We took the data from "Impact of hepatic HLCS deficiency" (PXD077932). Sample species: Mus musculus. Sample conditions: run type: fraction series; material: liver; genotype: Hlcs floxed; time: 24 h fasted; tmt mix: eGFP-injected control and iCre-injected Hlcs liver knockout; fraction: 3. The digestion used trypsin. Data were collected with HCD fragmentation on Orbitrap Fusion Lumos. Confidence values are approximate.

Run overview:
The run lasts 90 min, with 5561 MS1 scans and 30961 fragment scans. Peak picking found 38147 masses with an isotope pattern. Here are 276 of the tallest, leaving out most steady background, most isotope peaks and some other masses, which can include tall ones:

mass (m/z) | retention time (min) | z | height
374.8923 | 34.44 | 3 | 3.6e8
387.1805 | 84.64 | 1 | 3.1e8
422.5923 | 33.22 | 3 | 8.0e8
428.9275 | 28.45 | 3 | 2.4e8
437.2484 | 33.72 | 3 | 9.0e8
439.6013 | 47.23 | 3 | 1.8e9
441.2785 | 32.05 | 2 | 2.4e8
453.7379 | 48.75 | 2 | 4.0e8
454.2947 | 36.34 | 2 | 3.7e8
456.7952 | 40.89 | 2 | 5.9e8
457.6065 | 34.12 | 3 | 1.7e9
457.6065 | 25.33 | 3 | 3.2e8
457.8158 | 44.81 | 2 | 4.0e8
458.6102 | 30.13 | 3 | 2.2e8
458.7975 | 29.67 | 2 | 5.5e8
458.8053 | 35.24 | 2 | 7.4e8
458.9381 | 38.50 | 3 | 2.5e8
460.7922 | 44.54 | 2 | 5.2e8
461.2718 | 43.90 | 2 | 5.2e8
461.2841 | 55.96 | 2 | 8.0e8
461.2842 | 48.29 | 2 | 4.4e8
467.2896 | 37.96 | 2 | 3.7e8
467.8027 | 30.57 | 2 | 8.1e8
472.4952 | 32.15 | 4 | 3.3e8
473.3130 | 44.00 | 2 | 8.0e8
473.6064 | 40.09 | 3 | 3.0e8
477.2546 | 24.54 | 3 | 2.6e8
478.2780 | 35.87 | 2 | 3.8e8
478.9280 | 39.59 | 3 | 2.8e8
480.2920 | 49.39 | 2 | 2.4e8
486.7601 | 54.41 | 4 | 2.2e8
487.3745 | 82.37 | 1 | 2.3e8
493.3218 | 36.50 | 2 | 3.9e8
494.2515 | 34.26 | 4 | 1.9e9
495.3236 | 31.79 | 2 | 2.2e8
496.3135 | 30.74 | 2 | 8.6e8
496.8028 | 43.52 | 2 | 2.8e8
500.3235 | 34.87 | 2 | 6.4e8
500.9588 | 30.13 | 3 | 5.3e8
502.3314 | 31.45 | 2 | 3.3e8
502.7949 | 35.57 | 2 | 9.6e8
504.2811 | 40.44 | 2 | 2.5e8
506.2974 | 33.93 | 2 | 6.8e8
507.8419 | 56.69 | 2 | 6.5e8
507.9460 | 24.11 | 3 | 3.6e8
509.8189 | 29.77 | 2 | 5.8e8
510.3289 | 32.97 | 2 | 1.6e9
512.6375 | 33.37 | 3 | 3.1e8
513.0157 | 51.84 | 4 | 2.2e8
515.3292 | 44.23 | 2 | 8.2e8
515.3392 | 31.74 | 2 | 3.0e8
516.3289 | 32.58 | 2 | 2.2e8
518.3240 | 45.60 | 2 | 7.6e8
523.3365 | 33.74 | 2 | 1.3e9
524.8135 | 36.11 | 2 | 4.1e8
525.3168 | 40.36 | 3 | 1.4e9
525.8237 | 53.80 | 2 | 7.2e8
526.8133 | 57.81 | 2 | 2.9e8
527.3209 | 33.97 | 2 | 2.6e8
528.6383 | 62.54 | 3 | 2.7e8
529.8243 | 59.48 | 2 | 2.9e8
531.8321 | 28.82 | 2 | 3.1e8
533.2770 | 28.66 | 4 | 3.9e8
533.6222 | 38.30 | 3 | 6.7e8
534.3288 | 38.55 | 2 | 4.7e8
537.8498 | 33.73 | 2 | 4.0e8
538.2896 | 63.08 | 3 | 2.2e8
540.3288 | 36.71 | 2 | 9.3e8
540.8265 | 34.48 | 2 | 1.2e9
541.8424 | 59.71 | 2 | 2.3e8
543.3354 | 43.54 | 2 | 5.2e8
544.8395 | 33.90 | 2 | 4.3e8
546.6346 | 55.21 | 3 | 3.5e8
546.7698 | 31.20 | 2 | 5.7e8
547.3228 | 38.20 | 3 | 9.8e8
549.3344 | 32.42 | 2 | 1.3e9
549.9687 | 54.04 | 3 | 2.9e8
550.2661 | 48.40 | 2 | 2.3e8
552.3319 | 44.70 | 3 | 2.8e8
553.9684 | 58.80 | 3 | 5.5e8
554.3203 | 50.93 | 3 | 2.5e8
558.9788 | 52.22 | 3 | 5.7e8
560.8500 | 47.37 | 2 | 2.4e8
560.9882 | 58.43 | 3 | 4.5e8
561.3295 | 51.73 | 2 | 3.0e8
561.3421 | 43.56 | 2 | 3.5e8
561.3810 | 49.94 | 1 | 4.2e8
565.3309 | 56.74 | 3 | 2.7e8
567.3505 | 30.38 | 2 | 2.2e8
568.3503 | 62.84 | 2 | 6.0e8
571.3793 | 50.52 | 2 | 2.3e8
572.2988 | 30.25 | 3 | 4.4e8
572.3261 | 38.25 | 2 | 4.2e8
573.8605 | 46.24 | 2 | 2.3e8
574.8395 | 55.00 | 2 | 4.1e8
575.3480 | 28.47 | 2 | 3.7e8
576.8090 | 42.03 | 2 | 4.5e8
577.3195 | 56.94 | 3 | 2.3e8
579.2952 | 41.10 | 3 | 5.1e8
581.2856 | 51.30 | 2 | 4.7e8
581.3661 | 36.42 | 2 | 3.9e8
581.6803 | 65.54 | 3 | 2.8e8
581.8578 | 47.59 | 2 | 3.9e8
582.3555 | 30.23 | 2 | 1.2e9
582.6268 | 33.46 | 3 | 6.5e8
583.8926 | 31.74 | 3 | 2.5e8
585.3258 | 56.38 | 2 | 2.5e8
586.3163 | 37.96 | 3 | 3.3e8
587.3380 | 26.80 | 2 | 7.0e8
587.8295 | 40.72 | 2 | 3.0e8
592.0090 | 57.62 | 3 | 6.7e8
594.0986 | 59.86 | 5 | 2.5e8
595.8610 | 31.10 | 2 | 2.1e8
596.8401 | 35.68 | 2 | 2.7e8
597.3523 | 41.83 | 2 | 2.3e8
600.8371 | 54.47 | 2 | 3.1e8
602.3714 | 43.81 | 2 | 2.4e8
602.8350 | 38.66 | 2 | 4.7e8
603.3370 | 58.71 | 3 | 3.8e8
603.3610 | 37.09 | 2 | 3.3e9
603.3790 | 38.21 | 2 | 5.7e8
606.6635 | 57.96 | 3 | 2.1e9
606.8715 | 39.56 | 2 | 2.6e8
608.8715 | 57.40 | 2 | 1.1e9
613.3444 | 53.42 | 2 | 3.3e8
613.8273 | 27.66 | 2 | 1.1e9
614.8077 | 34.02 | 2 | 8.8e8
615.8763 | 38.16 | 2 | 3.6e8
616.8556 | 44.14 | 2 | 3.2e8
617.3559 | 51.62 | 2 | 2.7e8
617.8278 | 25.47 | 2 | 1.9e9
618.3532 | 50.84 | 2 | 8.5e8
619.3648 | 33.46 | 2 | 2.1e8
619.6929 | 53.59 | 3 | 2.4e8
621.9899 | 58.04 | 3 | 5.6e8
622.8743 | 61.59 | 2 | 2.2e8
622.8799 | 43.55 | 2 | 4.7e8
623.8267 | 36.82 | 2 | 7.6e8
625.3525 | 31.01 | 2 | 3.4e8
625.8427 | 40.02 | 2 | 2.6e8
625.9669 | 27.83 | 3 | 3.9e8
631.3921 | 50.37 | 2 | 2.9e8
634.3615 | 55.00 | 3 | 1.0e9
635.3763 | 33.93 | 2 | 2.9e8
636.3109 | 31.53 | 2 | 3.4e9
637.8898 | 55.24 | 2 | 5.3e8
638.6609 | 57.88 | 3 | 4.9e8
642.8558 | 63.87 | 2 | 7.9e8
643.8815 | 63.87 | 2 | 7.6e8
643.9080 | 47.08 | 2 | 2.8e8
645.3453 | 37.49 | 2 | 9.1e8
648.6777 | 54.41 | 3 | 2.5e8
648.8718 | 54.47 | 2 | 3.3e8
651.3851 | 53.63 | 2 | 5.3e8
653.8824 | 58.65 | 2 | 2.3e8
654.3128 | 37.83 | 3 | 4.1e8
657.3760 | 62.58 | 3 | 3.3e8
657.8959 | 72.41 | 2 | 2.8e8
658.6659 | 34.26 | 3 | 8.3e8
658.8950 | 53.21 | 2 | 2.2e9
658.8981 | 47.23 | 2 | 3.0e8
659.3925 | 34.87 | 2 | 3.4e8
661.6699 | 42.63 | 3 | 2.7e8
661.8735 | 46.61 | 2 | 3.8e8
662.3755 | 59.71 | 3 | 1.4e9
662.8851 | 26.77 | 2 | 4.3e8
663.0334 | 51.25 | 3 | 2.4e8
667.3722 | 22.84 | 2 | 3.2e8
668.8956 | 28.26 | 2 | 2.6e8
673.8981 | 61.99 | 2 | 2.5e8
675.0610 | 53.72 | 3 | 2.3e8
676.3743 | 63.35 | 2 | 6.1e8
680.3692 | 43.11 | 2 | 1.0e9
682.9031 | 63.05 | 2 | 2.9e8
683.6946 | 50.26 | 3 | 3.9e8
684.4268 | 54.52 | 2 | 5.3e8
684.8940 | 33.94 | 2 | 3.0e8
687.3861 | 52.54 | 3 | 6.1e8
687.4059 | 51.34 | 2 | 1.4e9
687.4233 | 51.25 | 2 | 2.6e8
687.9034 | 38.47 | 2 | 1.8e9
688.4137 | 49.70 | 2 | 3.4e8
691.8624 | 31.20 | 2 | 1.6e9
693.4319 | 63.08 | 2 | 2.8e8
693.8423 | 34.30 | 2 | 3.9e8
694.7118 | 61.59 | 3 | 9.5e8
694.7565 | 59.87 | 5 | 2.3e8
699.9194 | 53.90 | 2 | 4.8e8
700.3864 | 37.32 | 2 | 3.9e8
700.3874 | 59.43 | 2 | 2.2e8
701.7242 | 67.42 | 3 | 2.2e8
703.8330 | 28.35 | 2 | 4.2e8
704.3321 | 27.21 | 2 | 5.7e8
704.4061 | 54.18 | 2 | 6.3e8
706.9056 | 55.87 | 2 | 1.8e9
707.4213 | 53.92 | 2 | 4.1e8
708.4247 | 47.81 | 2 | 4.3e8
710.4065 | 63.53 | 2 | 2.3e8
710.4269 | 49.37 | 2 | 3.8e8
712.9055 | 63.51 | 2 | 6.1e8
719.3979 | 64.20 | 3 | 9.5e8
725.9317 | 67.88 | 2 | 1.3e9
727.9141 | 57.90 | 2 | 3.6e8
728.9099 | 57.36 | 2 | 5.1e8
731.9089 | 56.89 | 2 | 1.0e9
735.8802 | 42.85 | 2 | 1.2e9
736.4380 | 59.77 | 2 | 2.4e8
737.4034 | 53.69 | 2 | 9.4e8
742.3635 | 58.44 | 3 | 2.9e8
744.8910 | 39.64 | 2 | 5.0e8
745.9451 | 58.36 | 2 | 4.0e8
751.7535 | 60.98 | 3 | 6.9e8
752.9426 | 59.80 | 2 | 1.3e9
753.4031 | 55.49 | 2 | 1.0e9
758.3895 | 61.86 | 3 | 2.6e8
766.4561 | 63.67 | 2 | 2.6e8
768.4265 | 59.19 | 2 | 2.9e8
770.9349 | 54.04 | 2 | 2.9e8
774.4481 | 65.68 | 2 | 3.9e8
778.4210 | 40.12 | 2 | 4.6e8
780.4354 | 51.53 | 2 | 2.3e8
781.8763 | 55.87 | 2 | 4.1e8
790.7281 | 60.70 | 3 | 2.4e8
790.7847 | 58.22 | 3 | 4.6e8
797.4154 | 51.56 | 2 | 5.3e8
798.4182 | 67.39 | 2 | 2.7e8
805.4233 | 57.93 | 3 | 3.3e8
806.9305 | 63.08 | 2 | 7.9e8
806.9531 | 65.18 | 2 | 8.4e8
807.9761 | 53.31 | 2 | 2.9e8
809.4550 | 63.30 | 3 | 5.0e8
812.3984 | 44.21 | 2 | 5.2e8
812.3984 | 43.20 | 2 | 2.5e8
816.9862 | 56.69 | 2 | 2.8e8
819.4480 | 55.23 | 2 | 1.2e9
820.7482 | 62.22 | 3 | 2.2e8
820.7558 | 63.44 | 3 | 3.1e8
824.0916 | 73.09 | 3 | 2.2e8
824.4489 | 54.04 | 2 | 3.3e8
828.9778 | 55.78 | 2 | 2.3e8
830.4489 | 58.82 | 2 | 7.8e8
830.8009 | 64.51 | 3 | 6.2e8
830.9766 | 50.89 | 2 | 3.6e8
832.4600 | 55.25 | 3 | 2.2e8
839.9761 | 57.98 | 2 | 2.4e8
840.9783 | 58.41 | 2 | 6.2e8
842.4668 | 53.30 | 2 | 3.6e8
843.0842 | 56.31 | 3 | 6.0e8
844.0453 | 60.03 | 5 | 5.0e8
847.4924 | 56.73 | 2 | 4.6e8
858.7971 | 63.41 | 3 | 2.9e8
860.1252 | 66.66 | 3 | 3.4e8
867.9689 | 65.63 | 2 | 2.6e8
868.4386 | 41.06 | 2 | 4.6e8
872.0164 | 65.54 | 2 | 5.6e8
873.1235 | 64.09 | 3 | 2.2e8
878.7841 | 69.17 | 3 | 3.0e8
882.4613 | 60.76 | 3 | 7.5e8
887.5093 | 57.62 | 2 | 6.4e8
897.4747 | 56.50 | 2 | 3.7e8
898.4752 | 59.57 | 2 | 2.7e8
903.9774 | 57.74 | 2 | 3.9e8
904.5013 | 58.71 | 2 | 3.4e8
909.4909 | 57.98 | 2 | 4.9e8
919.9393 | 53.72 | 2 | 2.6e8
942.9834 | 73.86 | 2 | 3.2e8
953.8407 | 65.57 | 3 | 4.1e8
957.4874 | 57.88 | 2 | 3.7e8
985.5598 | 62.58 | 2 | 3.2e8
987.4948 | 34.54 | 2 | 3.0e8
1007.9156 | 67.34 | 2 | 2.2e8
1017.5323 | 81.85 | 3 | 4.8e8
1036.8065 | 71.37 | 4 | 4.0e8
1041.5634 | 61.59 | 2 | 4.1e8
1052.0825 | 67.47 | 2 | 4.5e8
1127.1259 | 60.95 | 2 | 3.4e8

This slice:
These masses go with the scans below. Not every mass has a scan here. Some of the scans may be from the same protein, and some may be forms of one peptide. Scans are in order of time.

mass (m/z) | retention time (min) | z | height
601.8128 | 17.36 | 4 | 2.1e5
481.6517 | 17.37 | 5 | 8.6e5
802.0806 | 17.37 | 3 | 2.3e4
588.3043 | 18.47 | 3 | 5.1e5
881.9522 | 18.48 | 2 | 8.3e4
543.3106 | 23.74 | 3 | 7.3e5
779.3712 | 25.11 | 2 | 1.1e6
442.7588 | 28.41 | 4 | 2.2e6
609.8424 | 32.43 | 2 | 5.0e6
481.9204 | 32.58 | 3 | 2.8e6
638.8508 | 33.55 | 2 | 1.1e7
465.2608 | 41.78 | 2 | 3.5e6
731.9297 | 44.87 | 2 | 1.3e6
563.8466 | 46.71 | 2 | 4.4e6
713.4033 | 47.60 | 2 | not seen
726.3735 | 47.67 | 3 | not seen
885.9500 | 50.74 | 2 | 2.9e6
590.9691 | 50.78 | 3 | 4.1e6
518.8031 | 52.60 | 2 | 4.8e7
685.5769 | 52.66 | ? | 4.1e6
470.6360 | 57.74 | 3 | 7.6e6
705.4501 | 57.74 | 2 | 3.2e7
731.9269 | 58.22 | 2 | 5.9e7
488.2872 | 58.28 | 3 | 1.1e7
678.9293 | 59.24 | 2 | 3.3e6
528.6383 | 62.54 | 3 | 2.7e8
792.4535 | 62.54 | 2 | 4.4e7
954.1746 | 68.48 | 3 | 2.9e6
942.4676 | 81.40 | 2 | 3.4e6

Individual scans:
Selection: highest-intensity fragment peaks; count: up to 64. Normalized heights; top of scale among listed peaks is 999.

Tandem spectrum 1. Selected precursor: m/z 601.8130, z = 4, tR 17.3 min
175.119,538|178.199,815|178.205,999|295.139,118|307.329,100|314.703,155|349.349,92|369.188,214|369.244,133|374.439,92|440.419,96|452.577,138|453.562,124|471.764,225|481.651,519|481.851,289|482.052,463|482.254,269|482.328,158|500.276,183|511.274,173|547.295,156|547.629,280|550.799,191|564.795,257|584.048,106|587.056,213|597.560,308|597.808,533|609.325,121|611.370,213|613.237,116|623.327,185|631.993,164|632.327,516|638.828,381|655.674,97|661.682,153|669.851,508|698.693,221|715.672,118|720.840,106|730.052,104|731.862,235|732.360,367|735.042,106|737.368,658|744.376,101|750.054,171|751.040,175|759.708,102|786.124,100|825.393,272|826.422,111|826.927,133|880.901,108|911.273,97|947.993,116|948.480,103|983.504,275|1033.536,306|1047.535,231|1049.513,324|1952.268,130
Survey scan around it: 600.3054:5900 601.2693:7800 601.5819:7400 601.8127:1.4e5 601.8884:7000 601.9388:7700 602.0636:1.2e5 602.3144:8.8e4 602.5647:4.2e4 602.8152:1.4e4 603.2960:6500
Hits:
1) (+229.16)-RLEQGEGEARPSQPEAQHR: firm, 99%
Fragment assignments:
175.119: y1
314.703: b3++
369.188: y6++
452.577: b10+++
471.764: b6++
482.328: b2-NH3
500.276: b7++
511.274: y4
564.795: b8++
597.560: prec-NH3++++
597.808: prec-NH3++++ M+1
611.370: b3-NH3
631.993: b15+++
638.828: y11++
655.674: b16+++
669.851: b10-NH3++
731.862: y13++
732.360: y13++ M+1
737.368: y6
1049.513: y9

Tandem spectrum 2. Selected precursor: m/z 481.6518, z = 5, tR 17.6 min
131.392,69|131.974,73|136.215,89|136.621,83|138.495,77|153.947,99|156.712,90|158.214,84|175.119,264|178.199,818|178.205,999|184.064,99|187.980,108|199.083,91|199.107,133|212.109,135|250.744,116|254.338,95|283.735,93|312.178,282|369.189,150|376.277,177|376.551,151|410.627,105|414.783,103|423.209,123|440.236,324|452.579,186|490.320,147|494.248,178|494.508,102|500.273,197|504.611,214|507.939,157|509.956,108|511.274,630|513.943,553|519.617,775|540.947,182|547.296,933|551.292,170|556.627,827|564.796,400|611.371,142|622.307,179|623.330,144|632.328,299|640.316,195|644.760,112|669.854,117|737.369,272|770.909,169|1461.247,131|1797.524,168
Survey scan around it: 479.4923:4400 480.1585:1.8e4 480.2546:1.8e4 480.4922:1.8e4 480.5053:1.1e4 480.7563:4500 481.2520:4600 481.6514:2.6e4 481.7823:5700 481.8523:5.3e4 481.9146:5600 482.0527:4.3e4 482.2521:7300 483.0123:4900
The same neutral mass as scan 1, at another charge and at about the same time. The peaks in common include scan 1's b7++, b8++, b10+++, y1, y4, y6 and y6++.
Hits:
1) (+229.16)-RLEQGEGEARPSQPEAQHR: firm, 99%
Fragment assignments:
175.119: y1
212.109: y3-NH3++
312.178: y2
369.189: y6++
423.209: y3-NH3
440.236: y3
452.579: b10+++
494.248: y4-NH3
500.273: b7++
511.274: y4
513.943: b12+++
556.627: b13+++
564.796: b8++
611.371: b3-NH3
622.307: y5-H2O
640.316: y5
669.854: b10-NH3++
737.369: y6

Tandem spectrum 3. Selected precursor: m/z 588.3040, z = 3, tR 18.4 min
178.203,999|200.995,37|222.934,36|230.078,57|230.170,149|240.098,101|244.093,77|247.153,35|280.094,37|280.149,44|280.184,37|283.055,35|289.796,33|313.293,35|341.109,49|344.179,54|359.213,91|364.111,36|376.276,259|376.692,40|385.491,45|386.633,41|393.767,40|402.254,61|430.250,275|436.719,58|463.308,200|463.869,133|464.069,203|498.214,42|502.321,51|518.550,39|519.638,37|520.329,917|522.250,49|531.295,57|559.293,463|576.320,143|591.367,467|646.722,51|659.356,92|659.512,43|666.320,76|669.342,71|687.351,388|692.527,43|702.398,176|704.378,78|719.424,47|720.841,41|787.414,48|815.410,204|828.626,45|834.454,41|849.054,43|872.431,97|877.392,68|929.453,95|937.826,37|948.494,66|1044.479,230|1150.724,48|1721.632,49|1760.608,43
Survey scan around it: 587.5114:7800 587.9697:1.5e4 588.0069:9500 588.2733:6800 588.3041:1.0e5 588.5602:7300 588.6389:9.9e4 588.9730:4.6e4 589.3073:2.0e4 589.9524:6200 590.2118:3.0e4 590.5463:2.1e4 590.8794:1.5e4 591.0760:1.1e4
Hits:
1) (+229.16)-EAEQQGGDQAGSK(+229.16): firm, 99%
Fragment assignments:
230.078: int. GGD
230.170: intact tag
244.093: int. DQ
359.213: b1
376.276: y1
402.254: a2
430.250: b2
463.308: y2
502.321: y3-H2O
520.329: y3
531.295: a3
559.293: b3
591.367: y4
659.356: a4
669.342: b4-H2O
687.351: b4
702.398: y5-NH3
719.424: y5
787.414: a5
815.410: b5
834.454: y6
872.431: b6
929.453: b7
948.494: y8
1044.479: b8

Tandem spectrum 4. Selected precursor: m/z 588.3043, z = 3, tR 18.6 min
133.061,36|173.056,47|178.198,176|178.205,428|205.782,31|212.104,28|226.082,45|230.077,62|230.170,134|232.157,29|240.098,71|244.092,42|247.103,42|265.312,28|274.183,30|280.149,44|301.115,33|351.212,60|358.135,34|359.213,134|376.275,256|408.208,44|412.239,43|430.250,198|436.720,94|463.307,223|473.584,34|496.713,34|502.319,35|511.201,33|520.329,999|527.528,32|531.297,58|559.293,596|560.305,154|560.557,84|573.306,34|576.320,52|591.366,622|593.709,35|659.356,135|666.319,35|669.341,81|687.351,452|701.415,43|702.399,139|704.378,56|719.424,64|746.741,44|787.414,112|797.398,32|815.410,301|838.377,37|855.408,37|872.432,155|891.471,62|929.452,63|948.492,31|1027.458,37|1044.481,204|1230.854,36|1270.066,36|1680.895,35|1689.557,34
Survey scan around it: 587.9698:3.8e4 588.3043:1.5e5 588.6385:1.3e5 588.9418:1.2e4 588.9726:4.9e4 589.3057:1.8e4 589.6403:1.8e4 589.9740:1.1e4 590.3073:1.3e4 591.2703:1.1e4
Same precursor as scan 3 and at about the same time. Recurring here: scan 3's b7, b8, y1, y2, y3, y4, y5 and y8.
Hits:
1) (+229.16)-EAEQQGGDQAGSK(+229.16): firm, 99%
Fragment assignments:
173.056: int. GD
230.077: int. GGD
230.170: intact tag
232.157: y2++
244.092: int. DQ
301.115: int. GDQ
351.212: y5-H2O++
358.135: int. QGGD
359.213: b1
376.275: y1
412.239: b2-H2O
430.250: b2
463.307: y2
502.319: y3-H2O
520.329: y3
531.297: a3
559.293: b3
591.366: y4
659.356: a4
669.341: b4-H2O
687.351: b4
701.415: y5-H2O
702.399: y5-NH3
719.424: y5
787.414: a5
797.398: b5-H2O
815.410: b5
855.408: b6-NH3
872.432: b6
891.471: y7
929.452: b7
948.492: y8
1027.458: b8-NH3
1044.481: b8

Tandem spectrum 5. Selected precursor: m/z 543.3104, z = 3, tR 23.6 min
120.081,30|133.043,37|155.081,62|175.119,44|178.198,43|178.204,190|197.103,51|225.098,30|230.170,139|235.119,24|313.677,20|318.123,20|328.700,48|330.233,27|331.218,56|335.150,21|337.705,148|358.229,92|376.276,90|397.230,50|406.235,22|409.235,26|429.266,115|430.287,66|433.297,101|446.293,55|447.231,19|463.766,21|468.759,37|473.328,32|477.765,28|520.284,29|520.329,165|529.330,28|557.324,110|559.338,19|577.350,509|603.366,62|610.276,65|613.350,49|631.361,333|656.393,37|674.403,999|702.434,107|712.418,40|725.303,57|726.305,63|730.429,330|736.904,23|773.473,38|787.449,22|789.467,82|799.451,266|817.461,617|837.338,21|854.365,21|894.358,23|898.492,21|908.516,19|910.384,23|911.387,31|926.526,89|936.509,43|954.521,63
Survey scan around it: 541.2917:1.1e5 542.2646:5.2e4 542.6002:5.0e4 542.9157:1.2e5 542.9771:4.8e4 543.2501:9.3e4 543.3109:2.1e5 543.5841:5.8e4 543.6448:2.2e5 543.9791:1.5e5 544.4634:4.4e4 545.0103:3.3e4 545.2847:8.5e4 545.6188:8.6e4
Hits:
1) (+229.16)-TVNSVSHPGSGK(+229.16): firm, 99%
Fragment assignments:
155.081: int. PG
197.103: int. SH-CO
225.098: int. SH
230.170: intact tag
235.119: int. HP
328.700: y5-H2O++
331.218: b1
337.705: y5++
376.276: y1
397.230: y6-H2O++
406.235: y6++
430.287: b2
433.297: y2
468.759: b7-H2O++
477.765: b7++
520.329: y3
559.338: y4-H2O
577.350: y4
603.366: a4
613.350: b4-H2O
631.361: b4
656.393: y5-H2O
674.403: y5
702.434: a5
712.418: b5-H2O
730.429: b5
789.467: a6
799.451: b6-H2O
817.461: b6
898.492: y7
926.526: a7
936.509: b7-H2O
954.521: b7
Another precursor seems to contribute: (+229.16)-QAQC(+57.02)GQDFQC(+57.02)R, charge 3, m/z 542.92; its peaks: y1 175.119, y2 335.150, b2 429.266, b3 557.324, y4 610.276, y5 725.303, y7 910.384

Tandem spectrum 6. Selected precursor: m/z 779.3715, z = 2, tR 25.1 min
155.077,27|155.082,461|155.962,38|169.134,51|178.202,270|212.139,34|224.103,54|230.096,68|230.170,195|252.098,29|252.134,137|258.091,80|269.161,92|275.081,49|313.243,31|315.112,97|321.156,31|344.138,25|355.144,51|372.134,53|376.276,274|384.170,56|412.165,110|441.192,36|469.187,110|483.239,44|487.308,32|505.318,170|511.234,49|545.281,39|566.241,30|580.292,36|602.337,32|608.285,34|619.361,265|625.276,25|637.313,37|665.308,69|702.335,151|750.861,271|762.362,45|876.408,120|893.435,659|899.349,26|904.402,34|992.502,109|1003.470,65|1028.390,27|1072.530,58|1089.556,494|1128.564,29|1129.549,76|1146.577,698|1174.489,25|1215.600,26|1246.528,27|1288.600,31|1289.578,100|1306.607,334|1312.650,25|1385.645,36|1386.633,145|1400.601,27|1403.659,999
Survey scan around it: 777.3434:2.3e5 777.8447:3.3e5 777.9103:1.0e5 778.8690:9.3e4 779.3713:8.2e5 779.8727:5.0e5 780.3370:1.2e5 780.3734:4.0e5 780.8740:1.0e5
Hits:
1) GPPC(+57.02)GPVNC(+57.02)NEK(+229.16): firm, 99%
Fragment assignments:
155.082: b2
230.096: int. PC(+57.02)-CO
230.170: intact tag
252.134: b3
258.091: int. PC(+57.02)
275.081: int. NC(+57.02)
315.112: int. PC(+57.02)G
355.144: int. PPC(+57.02)
376.276: y1
384.170: a4
412.165: b4
441.192: a5
469.187: b5
487.308: y2-H2O
505.318: y2
511.234: int. PC(+57.02)GPV
545.281: y7++
566.241: b6
602.337: y3-NH3
608.285: int. PPC(+57.02)GPV
619.361: y3
625.276: int. PC(+57.02)GPVN
637.313: a7
665.308: b7
702.335: y10++
750.861: y11++
762.362: y4-NH3
876.408: y5-NH3
893.435: y5
992.502: y6
1072.530: y7-NH3
1089.556: y7
1128.564: y8-H2O
1129.549: y8-NH3
1146.577: y8
1288.600: y9-H2O
1289.578: y9-NH3
1306.607: y9
1385.645: y10-H2O
1386.633: y10-NH3
1403.659: y10

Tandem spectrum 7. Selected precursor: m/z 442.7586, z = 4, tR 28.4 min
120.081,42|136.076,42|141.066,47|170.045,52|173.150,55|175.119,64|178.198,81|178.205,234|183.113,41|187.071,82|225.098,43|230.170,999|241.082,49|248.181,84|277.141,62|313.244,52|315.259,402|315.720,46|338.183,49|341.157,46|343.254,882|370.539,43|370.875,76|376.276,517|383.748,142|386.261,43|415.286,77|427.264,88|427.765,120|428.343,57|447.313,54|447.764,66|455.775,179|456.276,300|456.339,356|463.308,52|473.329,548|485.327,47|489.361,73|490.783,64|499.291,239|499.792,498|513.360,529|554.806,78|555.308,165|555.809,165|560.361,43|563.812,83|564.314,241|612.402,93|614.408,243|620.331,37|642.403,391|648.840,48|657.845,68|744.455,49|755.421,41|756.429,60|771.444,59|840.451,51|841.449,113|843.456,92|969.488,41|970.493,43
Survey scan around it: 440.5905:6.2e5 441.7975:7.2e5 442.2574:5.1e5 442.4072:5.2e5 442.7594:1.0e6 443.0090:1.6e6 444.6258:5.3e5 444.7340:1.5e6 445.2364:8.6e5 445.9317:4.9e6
Hits:
1) (+229.16)-IIGEESGSHRPK(+229.16): firm, 99%
Fragment assignments:
187.071: int. GE
225.098: int. SH
230.170: intact tag
315.259: a1
343.254: b1
376.276: y1
383.748: y4++
427.264: y5++
428.343: a2
455.775: y6++
456.339: b2
473.329: y2
490.783: y7-NH3++
499.291: y7++
513.360: b3
554.806: y8-H2O++
563.812: y8++
612.402: y3-NH3
614.408: a4
642.403: b4
771.444: b5

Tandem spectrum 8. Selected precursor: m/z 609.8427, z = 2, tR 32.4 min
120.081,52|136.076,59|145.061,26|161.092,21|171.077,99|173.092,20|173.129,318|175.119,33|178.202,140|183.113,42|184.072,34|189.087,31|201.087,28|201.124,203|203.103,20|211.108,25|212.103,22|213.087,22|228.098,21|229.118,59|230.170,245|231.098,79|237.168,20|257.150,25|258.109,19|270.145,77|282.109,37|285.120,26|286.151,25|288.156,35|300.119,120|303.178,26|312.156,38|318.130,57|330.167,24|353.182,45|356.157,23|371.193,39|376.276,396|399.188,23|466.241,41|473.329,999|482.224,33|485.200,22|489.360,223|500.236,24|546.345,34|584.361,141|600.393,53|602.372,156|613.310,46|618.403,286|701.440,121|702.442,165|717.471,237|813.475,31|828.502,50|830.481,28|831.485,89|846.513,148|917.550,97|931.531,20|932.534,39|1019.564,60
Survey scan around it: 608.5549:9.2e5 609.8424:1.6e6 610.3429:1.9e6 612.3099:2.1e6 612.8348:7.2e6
Hits:
1) SLSTEVEPK(+229.16): firm, 99%
Fragment assignments:
161.092: int. ST-CO
171.077: int. ST-H2O
173.129: a2
183.113: b2-H2O
189.087: int. ST
201.124: b2
203.103: int. TE-CO
211.108: int. EV-H2O
213.087: int. TE-H2O
229.118: int. EV
230.170: intact tag
231.098: int. TE
270.145: b3-H2O
288.156: b3
300.119: int. STE-H2O
312.156: int. TEV-H2O
318.130: int. STE
330.167: int. TEV
371.193: b4-H2O
376.276: y1
473.329: y2
500.236: b5-H2O
584.361: y3-H2O
602.372: y3
701.440: y4
830.481: y5
931.531: y6

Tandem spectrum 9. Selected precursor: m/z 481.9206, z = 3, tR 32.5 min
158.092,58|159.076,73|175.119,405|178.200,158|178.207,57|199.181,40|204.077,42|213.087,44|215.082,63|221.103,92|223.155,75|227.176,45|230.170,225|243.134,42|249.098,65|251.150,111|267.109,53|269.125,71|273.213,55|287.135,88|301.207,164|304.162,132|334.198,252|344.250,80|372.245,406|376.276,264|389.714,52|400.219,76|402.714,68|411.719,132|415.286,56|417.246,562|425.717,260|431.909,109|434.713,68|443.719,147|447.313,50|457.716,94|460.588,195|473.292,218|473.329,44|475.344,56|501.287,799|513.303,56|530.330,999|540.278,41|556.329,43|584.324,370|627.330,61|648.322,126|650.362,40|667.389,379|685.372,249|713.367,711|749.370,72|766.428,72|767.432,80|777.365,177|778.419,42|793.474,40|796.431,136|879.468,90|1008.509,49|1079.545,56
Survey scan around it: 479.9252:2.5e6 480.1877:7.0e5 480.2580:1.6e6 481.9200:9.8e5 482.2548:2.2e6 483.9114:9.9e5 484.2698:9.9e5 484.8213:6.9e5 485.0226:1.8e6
Hits:
1) (+229.16)-AAEM(+15.99)EHLLER: firm, 99%
Fragment assignments:
158.092: y1-NH3
175.119: y1
199.181: int. LL-CO
223.155: int. HL-CO
227.176: int. LL
230.170: intact tag
243.134: int. LE
249.098: int. EH-H2O
251.150: int. HL
267.109: int. EH
273.213: a1
287.135: y2-NH3
301.207: b1
304.162: y2
334.198: y5++
344.250: a2
372.245: b2
389.714: y6-H2O++
400.219: y3-NH3
417.246: y3
457.716: b6++
460.588: prec-CH4SO+++
473.292: a3
501.287: b3
513.303: y4-NH3
530.330: y4
584.324: b4-CH4SO
648.322: b4
650.362: y5-NH3
667.389: y5
713.367: b5-CH4SO
749.370: a5
777.365: b5
778.419: y6-H2O
796.431: y6
879.468: y7-CH4SO
1008.509: y8-CH4SO
1079.545: y9-CH4SO

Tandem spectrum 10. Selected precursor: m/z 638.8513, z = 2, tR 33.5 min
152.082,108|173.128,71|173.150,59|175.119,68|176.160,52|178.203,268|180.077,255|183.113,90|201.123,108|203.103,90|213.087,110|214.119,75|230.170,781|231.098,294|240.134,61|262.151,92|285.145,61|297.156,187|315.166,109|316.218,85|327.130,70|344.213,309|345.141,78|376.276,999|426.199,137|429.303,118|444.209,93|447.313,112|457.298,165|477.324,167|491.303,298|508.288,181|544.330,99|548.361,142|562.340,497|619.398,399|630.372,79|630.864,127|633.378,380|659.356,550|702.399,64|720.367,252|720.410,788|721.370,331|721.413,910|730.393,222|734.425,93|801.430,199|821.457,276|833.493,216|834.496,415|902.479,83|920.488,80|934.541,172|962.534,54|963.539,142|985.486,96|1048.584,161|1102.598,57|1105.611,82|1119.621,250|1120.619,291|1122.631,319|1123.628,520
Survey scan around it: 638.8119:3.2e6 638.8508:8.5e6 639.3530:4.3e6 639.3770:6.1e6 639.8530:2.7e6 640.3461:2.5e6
Hits:
1) GGVTEISAADK(+229.16): firm, 99%
Fragment assignments:
214.119: b3
230.170: intact tag
297.156: b4-H2O
315.166: b4
345.141: int. SAAD
376.276: y1
426.199: b5-H2O
444.209: b5
491.303: y2
544.330: y3-H2O
562.340: y3
633.378: y4
702.399: y5-H2O
720.410: y5
833.493: y6
962.534: y7

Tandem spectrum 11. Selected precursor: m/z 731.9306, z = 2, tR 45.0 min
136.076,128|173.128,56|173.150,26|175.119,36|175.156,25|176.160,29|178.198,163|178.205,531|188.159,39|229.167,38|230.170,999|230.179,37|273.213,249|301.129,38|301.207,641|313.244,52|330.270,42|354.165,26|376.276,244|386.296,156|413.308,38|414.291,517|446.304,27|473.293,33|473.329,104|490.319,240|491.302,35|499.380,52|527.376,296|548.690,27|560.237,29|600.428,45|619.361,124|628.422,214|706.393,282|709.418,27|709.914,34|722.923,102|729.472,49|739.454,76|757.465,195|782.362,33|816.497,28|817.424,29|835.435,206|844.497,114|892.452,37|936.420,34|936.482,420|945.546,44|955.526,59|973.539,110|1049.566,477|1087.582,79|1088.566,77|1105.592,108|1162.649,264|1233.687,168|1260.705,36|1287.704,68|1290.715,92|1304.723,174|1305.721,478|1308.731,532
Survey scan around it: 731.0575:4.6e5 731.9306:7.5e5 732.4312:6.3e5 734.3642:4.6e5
Hits:
1) (+229.16)-AILTESENK(+229.16): firm, 99%
Fragment assignments:
230.170: intact tag
273.213: a1
301.207: b1
376.276: y1
386.296: a2
414.291: b2
473.293: y2-NH3
490.319: y2
499.380: a3
527.376: b3
600.428: a4
619.361: y3
628.422: b4
706.393: y4
722.923: prec-H2O++
729.472: a5
739.454: b5-H2O
757.465: b5
816.497: a6
817.424: y5-H2O
835.435: y5
844.497: b6
936.482: y6
945.546: a7
955.526: b7-H2O
973.539: b7
1049.566: y7
1087.582: b8
1162.649: y8

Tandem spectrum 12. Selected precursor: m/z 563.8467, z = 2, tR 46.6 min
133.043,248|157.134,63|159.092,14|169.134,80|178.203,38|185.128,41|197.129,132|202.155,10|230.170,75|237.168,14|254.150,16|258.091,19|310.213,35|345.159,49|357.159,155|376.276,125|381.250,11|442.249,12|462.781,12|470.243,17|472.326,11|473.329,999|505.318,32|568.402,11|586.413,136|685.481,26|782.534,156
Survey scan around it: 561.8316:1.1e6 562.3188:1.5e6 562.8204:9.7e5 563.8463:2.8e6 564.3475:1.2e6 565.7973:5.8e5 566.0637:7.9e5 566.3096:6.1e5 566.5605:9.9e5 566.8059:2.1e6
Hits:
1) ALC(+57.02)PVIPK(+229.16): firm, 99%
Fragment assignments:
133.043: immonium C(cam)
157.134: a2
169.134: int. PV-CO
185.128: b2
197.129: int. PV
230.170: intact tag
258.091: int. C(+57.02)P
310.213: int. PVI
345.159: b3
357.159: int. C(+57.02)PV
376.276: y1
470.243: int. LC(+57.02)PV
473.329: y2
568.402: y3-H2O
586.413: y3
685.481: y4
782.534: y5

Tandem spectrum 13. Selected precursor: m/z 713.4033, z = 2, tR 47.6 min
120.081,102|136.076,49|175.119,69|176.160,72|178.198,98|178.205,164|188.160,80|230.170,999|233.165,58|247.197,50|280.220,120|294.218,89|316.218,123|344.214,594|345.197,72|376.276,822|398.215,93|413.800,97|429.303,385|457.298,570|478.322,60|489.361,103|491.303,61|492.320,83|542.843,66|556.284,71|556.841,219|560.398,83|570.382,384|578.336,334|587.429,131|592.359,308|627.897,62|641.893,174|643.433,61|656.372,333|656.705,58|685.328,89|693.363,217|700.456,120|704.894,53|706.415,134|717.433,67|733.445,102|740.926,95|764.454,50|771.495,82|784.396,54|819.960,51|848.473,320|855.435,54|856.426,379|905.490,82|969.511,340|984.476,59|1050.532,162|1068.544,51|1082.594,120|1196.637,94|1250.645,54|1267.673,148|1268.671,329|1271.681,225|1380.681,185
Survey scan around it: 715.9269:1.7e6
Hits:
1) (+229.16)-NIIYDSDK(+229.16): firm, 99%
Fragment assignments:
136.076: immonium Y
230.170: intact tag
316.218: a1
344.214: b1
376.276: y1
429.303: a2
457.298: b2
491.303: y2
570.382: b3
578.336: y3
693.363: y4
704.894: prec-NH3++
733.445: b4
848.473: b5
856.426: y5
969.511: y6
1050.532: b7
1082.594: y7

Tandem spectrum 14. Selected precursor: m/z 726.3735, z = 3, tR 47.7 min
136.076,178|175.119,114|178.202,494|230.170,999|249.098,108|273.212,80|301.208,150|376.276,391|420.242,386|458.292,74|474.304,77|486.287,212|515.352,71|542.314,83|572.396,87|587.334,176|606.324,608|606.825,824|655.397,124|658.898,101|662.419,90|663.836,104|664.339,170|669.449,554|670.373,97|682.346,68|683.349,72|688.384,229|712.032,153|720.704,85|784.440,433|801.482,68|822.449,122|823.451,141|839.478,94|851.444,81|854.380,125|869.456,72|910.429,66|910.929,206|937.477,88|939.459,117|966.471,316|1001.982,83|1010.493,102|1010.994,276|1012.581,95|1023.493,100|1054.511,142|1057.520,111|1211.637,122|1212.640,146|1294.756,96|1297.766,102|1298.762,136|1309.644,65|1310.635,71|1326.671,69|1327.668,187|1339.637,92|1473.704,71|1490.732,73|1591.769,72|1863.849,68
Hits:
1) (+229.16)-AGQTTYN(+0.98)GVTDC(+57.02)FRK(+229.16): firm, 99%
Fragment assignments:
136.076: immonium Y
230.170: intact tag
273.212: a1
301.208: b1
376.276: y1
420.242: y4++
458.292: a3
486.287: b3
515.352: y2-NH3
587.334: b4
606.324: y8++
606.825: y8++ M+1
662.419: y3-NH3
663.836: y9++
670.373: b5-H2O
688.384: b5
720.704: prec-NH3+++
822.449: y4-NH3
823.451: a6
839.478: y4
851.444: b6
937.477: y5-NH3
966.471: b7
1023.493: b8
1211.637: y8
1212.640: y8 M+1
1309.644: y9-NH3
1326.671: y9

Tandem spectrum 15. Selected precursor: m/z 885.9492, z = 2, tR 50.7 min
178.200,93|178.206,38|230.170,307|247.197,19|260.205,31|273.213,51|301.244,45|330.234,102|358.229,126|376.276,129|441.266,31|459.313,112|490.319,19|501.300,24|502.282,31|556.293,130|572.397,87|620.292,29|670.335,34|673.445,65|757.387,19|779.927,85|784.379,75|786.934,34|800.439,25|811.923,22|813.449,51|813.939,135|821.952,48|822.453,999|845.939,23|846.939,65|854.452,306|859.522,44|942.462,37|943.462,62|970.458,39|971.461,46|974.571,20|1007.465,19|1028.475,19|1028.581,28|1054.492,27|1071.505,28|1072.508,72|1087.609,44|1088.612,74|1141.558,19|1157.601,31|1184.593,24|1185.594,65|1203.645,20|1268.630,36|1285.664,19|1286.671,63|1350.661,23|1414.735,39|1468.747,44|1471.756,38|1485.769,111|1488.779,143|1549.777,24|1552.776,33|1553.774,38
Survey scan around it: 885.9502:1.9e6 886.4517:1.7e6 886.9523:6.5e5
Hits:
1) (+229.16)-QM(+15.99)DNNWTLM(+15.99)K(+229.16): good, 90%
Fragment assignments:
230.170: intact tag
330.234: a1
358.229: b1
376.276: y1
441.266: b2-CH4SO
459.313: y2-CH4SO
556.293: b3-CH4SO
572.397: y3-CH4SO
620.292: b3
670.335: b4-CH4SO
673.445: y4-CH4SO
784.379: b5-CH4SO
859.522: y5-CH4SO
970.458: b6-CH4SO
971.461: b6-CH4SO M+1
1071.505: b7-CH4SO
1087.609: y7-CH4SO
1184.593: b8-CH4SO

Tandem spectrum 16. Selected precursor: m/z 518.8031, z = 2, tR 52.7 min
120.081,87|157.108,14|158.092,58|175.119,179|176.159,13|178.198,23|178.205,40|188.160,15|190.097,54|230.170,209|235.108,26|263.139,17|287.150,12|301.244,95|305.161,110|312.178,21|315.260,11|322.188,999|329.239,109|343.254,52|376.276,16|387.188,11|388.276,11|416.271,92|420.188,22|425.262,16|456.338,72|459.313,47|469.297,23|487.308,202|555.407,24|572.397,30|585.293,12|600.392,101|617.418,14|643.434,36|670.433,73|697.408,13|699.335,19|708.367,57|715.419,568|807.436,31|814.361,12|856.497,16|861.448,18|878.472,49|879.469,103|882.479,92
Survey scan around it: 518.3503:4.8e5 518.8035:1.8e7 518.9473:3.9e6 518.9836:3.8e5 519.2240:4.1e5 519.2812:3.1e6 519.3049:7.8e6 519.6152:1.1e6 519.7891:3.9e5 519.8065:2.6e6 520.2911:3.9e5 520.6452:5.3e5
Hits:
1) (+229.16)-VSAIDFR: firm, 99%
Fragment assignments:
120.081: immonium F
157.108: y1-H2O
158.092: y1-NH3
175.119: y1
230.170: intact tag
301.244: a1
305.161: y2-NH3
322.188: y2
329.239: b1
387.188: int. SAID
388.276: a2
416.271: b2
420.188: y3-NH3
459.313: a3
469.297: b3-H2O
487.308: b3
572.397: a4
600.392: b4
697.408: b5-H2O
708.367: y6
715.419: b5

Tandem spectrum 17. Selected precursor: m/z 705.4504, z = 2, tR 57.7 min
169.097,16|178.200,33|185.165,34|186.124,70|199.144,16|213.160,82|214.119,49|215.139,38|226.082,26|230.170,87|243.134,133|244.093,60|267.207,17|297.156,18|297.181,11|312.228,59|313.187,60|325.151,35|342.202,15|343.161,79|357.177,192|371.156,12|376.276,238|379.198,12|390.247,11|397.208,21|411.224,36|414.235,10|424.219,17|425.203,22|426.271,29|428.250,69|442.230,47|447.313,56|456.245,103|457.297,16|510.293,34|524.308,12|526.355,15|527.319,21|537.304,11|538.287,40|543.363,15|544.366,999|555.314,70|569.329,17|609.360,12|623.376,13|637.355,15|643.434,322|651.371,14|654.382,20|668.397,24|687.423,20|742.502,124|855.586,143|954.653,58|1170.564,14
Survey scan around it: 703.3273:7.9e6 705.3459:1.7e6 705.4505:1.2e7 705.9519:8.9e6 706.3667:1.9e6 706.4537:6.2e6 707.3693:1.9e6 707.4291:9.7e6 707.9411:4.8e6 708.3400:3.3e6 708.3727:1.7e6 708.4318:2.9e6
Hits:
1) IENVVLVVPAK(+229.16): firm, 99%
Fragment assignments:
169.097: int. PA
185.165: int. VL-CO
186.124: int. NV-CO
199.144: int. VV
213.160: int. VL
214.119: int. NV
215.139: a2
226.082: int. EN-H2O
230.170: intact tag
243.134: b2
244.093: int. EN
312.228: int. VVL
313.187: int. NVV
325.151: int. ENV-H2O
343.161: int. ENV
357.177: b3
376.276: y1
426.271: int. NVVL
428.250: a4
442.230: int. ENVV
447.313: y2
456.245: b4
526.355: y3-H2O
527.319: a5
537.304: b5-H2O
538.287: b5-NH3
544.366: y3
555.314: b5
643.434: y4
651.371: b6-NH3
668.397: b6
742.502: y5
855.586: y6
954.653: y7

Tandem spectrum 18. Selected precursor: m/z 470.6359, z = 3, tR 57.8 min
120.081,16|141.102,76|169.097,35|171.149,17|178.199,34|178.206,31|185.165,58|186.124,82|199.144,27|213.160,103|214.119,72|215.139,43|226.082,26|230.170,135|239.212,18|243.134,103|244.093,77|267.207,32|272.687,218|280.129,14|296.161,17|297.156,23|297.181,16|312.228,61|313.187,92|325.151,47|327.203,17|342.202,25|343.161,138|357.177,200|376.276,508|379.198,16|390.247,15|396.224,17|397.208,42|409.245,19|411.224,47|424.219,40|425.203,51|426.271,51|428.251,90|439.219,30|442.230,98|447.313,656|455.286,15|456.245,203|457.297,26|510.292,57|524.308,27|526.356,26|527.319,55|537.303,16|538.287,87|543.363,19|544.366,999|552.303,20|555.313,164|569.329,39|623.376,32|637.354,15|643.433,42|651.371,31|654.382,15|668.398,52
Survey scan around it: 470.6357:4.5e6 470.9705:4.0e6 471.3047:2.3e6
The same neutral mass as scan 17, at another charge and at about the same time. The peaks in common include scan 17's b3, b4, b5, b6, y1, y2, y3 and y4.
Hits:
1) IENVVLVVPAK(+229.16): firm, 99%
Fragment assignments:
141.102: int. PA-CO
169.097: int. PA
171.149: int. VV-CO
185.165: int. VL-CO
186.124: int. NV-CO
199.144: int. VV
213.160: int. VL
214.119: int. NV
215.139: a2
226.082: int. EN-H2O
230.170: intact tag
243.134: b2
244.093: int. EN
272.687: y3++
312.228: int. VVL
313.187: int. NVV
325.151: int. ENV-H2O
343.161: int. ENV
357.177: b3
376.276: y1
426.271: int. NVVL
428.251: a4
439.219: b4-NH3
442.230: int. ENVV
447.313: y2
456.245: b4
526.356: y3-H2O
527.319: a5
537.303: b5-H2O
538.287: b5-NH3
544.366: y3
555.313: b5
643.433: y4
651.371: b6-NH3
668.398: b6

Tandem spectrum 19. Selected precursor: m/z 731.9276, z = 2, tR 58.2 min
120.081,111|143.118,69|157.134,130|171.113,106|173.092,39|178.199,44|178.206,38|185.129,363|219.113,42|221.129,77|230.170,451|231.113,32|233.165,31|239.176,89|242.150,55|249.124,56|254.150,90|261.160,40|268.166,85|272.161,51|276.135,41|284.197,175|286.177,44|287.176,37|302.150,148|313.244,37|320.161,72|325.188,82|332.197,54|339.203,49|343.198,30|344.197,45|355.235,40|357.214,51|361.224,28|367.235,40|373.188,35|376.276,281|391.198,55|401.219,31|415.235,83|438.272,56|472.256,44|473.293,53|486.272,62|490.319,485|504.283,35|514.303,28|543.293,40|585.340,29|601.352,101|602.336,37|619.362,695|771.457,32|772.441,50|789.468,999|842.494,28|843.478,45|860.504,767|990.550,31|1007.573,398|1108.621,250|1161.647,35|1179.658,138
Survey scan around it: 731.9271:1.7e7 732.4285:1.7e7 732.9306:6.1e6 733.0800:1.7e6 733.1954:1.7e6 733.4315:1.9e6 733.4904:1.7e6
Hits:
1) LAVATFAGIENK(+229.16): firm, 99%
Fragment assignments:
120.081: immonium F
143.118: int. AV-CO
157.134: a2
171.113: int. AV
173.092: int. AT
185.129: b2
219.113: int. FA
221.129: int. TF-CO
230.170: intact tag
231.113: int. TF-H2O
242.150: int. AVA
249.124: int. TF
254.150: int. VAT-H2O
272.161: int. VAT
276.135: int. FAG
284.197: b3
302.150: int. ATF-H2O
320.161: int. ATF
343.198: int. AVAT
355.235: b4
376.276: y1
391.198: int. ATFA
438.272: b5-H2O
473.293: y2-NH3
490.319: y2
585.340: b6-H2O
601.352: y3-H2O
602.336: y3-NH3
619.362: y3
771.457: y5-H2O
772.441: y5-NH3
789.468: y5
842.494: y6-H2O
843.478: y6-NH3
860.504: y6
990.550: y7-NH3
1007.573: y7
1108.621: y8
1161.647: y9-H2O
1179.658: y9

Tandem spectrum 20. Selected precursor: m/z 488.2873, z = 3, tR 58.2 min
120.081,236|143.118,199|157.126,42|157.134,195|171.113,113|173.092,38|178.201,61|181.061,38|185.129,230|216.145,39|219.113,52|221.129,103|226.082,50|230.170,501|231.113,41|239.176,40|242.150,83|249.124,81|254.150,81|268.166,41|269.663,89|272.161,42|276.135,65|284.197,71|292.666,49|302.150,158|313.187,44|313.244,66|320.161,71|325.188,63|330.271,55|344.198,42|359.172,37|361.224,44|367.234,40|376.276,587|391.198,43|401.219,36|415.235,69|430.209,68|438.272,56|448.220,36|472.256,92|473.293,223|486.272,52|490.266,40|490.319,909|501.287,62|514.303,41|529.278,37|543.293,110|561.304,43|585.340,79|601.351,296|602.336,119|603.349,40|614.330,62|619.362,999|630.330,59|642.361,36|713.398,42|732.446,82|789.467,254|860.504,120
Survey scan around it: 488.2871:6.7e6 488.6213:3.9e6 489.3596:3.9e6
The same neutral mass as scan 19, in a different charge state and at about the same time. The peaks in common include that scan's b2, b3, y1, y2, y3, y5 and y6.
Hits:
1) LAVATFAGIENK(+229.16): firm, 99%
Fragment assignments:
120.081: immonium F
143.118: int. AV-CO
157.134: a2
171.113: int. AV
173.092: int. AT
185.129: b2
219.113: int. FA
221.129: int. TF-CO
230.170: intact tag
231.113: int. TF-H2O
242.150: int. AVA
249.124: int. TF
254.150: int. VAT-H2O
272.161: int. VAT
276.135: int. FAG
284.197: b3
302.150: int. ATF-H2O
320.161: int. ATF
376.276: y1
391.198: int. ATFA
438.272: b5-H2O
473.293: y2-NH3
490.319: y2
585.340: b6-H2O
601.351: y3-H2O
602.336: y3-NH3
603.349: b6
619.362: y3
713.398: b8-H2O
732.446: y4
789.467: y5
860.504: y6

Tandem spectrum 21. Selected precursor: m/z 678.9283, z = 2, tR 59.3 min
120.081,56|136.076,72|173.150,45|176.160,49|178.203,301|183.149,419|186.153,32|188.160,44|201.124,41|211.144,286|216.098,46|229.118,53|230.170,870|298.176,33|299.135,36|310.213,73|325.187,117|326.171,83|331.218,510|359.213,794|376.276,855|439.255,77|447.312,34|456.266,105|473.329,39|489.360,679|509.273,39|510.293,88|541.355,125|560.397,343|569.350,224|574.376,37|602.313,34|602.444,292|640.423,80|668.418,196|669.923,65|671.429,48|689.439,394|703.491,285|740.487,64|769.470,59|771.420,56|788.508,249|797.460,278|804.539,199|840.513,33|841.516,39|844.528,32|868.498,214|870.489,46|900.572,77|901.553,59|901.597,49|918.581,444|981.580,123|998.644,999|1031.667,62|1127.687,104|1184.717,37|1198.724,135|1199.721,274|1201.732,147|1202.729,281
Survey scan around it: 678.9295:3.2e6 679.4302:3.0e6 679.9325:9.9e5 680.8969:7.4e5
Hits:
1) (+229.16)-EPLVEALK(+229.16): firm, 99%
Fragment assignments:
183.149: int. PL-CO
201.124: int. VE-CO
211.144: int. PL
229.118: int. VE
230.170: intact tag
310.213: int. PLV
331.218: a1
359.213: b1
376.276: y1
439.255: int. PLVE
456.266: b2
489.360: y2
510.293: int. PLVEA
541.355: a3
560.397: y3
569.350: b3
640.423: a4
668.418: b4
669.923: prec-H2O++
671.429: y4-H2O
689.439: y4
769.470: a5
788.508: y5
797.460: b5
868.498: b6
901.597: y6
981.580: b7
998.644: y7

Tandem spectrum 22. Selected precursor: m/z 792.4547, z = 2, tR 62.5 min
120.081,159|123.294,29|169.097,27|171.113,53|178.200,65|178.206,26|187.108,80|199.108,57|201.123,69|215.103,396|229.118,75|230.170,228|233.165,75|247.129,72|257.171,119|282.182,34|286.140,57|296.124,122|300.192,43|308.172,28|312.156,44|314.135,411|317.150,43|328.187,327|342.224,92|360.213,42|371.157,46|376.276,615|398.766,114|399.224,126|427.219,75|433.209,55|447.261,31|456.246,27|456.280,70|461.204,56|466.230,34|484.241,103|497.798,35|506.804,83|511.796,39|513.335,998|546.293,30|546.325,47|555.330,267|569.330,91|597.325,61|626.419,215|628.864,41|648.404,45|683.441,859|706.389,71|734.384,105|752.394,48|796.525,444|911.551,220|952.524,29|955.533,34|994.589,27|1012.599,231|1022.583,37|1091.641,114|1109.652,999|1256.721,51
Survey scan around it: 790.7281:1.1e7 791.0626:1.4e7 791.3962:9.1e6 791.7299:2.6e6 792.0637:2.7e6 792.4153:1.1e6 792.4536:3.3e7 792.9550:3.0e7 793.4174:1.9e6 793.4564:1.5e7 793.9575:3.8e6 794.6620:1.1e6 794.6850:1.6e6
Hits:
1) VDLFPTDIGLHK(+229.16): firm, 99%
Fragment assignments:
120.081: immonium F
171.113: int. IG
187.108: a2
199.108: int. PT
201.123: int. DL-CO
215.103: b2
229.118: int. DL
230.170: intact tag
286.140: int. DIG
296.124: int. PTD-H2O
300.192: a3
308.172: int. GLH
314.135: int. PTD
328.187: b3
376.276: y1
399.224: int. DIGL
427.219: int. PTDI
456.280: y6++
461.204: int. FPTD
484.241: int. PTDIG
497.798: y7-H2O++
506.804: y7++
513.335: y2
546.325: y8-H2O++
555.330: y8++
597.325: int. PTDIGL
626.419: y3
628.864: y9++
683.441: y4
796.525: y5
911.551: y6
994.589: y7-H2O
1012.599: y7
1091.641: y8-H2O
1109.652: y8
1256.721: y9

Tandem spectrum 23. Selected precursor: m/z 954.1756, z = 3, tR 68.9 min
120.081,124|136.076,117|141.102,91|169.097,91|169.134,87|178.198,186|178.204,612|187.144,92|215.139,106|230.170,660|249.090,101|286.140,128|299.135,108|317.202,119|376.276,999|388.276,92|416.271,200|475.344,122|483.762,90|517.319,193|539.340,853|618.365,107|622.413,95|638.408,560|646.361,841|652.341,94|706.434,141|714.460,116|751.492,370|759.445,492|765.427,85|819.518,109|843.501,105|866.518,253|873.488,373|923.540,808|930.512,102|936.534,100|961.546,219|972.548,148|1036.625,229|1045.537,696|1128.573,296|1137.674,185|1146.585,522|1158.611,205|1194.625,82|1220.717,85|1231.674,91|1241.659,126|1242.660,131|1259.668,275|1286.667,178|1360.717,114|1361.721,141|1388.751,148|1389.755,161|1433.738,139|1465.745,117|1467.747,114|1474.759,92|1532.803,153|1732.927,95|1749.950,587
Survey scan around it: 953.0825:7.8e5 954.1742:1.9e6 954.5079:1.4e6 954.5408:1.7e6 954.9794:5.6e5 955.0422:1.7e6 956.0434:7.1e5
Hits: unknown
Some peaks fit a peptide that may have been co-isolated: (+229.16)-SVTELNGDTITNTM(+15.99)TLGDIVYK(+229.16), charge 3, m/z 953.84; its peaks: y1 376.276, b2 416.271, b3 517.319, y2 539.340, y3 638.408, b4 646.361, y4 751.492, b5 759.445, y5 866.518, b6 873.488, y6 923.540, b7 930.512, y7 1036.625, b8 1045.537, y8 1137.674, b9 1146.585, b10 1259.668, b11 1360.717, b12 1474.759

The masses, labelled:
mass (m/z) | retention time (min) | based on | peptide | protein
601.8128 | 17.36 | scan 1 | (+229.16)-RLEQGEGEARPSQPEAQHR | Golga4
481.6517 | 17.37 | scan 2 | (+229.16)-RLEQGEGEARPSQPEAQHR | Golga4
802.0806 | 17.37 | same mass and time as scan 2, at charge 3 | (+229.16)-RLEQGEGEARPSQPEAQHR | Golga4
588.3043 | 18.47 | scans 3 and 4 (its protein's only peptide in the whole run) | (+229.16)-EAEQQGGDQAGSK(+229.16) | Slc38a10 (rests on one peptide)
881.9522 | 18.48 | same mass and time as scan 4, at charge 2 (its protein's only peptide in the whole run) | (+229.16)-EAEQQGGDQAGSK(+229.16) | Slc38a10 (rests on one peptide)
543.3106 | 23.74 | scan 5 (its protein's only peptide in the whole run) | (+229.16)-TVNSVSHPGSGK(+229.16) | Tcof1 (rests on one peptide)
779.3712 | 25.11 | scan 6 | GPPC(+57.02)GPVNC(+57.02)NEK(+229.16) | Psme1
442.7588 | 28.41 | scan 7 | (+229.16)-IIGEESGSHRPK(+229.16) | Tex2
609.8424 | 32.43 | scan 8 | SLSTEVEPK(+229.16) | Tex2
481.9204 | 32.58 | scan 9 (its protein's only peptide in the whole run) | (+229.16)-AAEM(+15.99)EHLLER | Syvn1 (rests on one peptide)
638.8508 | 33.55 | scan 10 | GGVTEISAADK(+229.16) | Xpnpep1
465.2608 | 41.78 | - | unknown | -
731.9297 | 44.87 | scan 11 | (+229.16)-AILTESENK(+229.16) | Golga4
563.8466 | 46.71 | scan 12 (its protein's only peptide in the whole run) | ALC(+57.02)PVIPK(+229.16) | Pnpt1 (rests on one peptide)
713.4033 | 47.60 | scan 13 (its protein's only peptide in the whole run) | (+229.16)-NIIYDSDK(+229.16) | Etnk2 (rests on one peptide)
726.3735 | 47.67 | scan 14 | (+229.16)-AGQTTYN(+0.98)GVTDC(+57.02)FRK(+229.16) | Slc25a13
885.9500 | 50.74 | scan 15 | (+229.16)-QM(+15.99)DNNWTLM(+15.99)K(+229.16) | Xpnpep1
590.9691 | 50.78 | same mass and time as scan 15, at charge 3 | (+229.16)-QM(+15.99)DNNWTLM(+15.99)K(+229.16) | Xpnpep1
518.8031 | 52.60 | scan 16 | (+229.16)-VSAIDFR | Slc25a13
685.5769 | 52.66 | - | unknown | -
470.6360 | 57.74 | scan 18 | IENVVLVVPAK(+229.16) | Xpnpep1
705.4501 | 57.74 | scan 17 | IENVVLVVPAK(+229.16) | Xpnpep1
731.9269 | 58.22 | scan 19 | LAVATFAGIENK(+229.16) | Slc25a13
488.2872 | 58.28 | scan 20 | LAVATFAGIENK(+229.16) | Slc25a13
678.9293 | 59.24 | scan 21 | (+229.16)-EPLVEALK(+229.16) | Tex2
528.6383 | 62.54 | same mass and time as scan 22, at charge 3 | VDLFPTDIGLHK(+229.16) | Tgm2
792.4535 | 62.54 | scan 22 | VDLFPTDIGLHK(+229.16) | Tgm2
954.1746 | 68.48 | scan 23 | unknown | -
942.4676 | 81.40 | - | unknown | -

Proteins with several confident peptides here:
- Scans 1, 2 and 11: 2 peptides of Golgin subfamily A member 4 (Golga4, Q91VW5). These scans cover residues 566-574 and 1769-1787 of its 2238 residues.
- Scans 7, 8 and 21: 3 peptides of Testis-expressed protein 2 (Tex2, Q6ZPJ0). These scans cover residues 193-201, 307-318 and 921-928 of its 1128 residues.
- Scans 10, 15, 17 and 18: 3 peptides of Xaa-Pro aminopeptidase 1 (Xpnpep1, Q6P1B1). These scans cover residues 85-94, 355-365 and 536-546 of its 623 residues.
- Scans 14, 16, 19 and 20: 3 peptides of Electrogenic aspartate/glutamate antiporter SLC25A13, mitochondrial (Slc25a13, Q9QXX4). These scans cover residues 178-184, 555-569 and 643-654 of its 676 residues.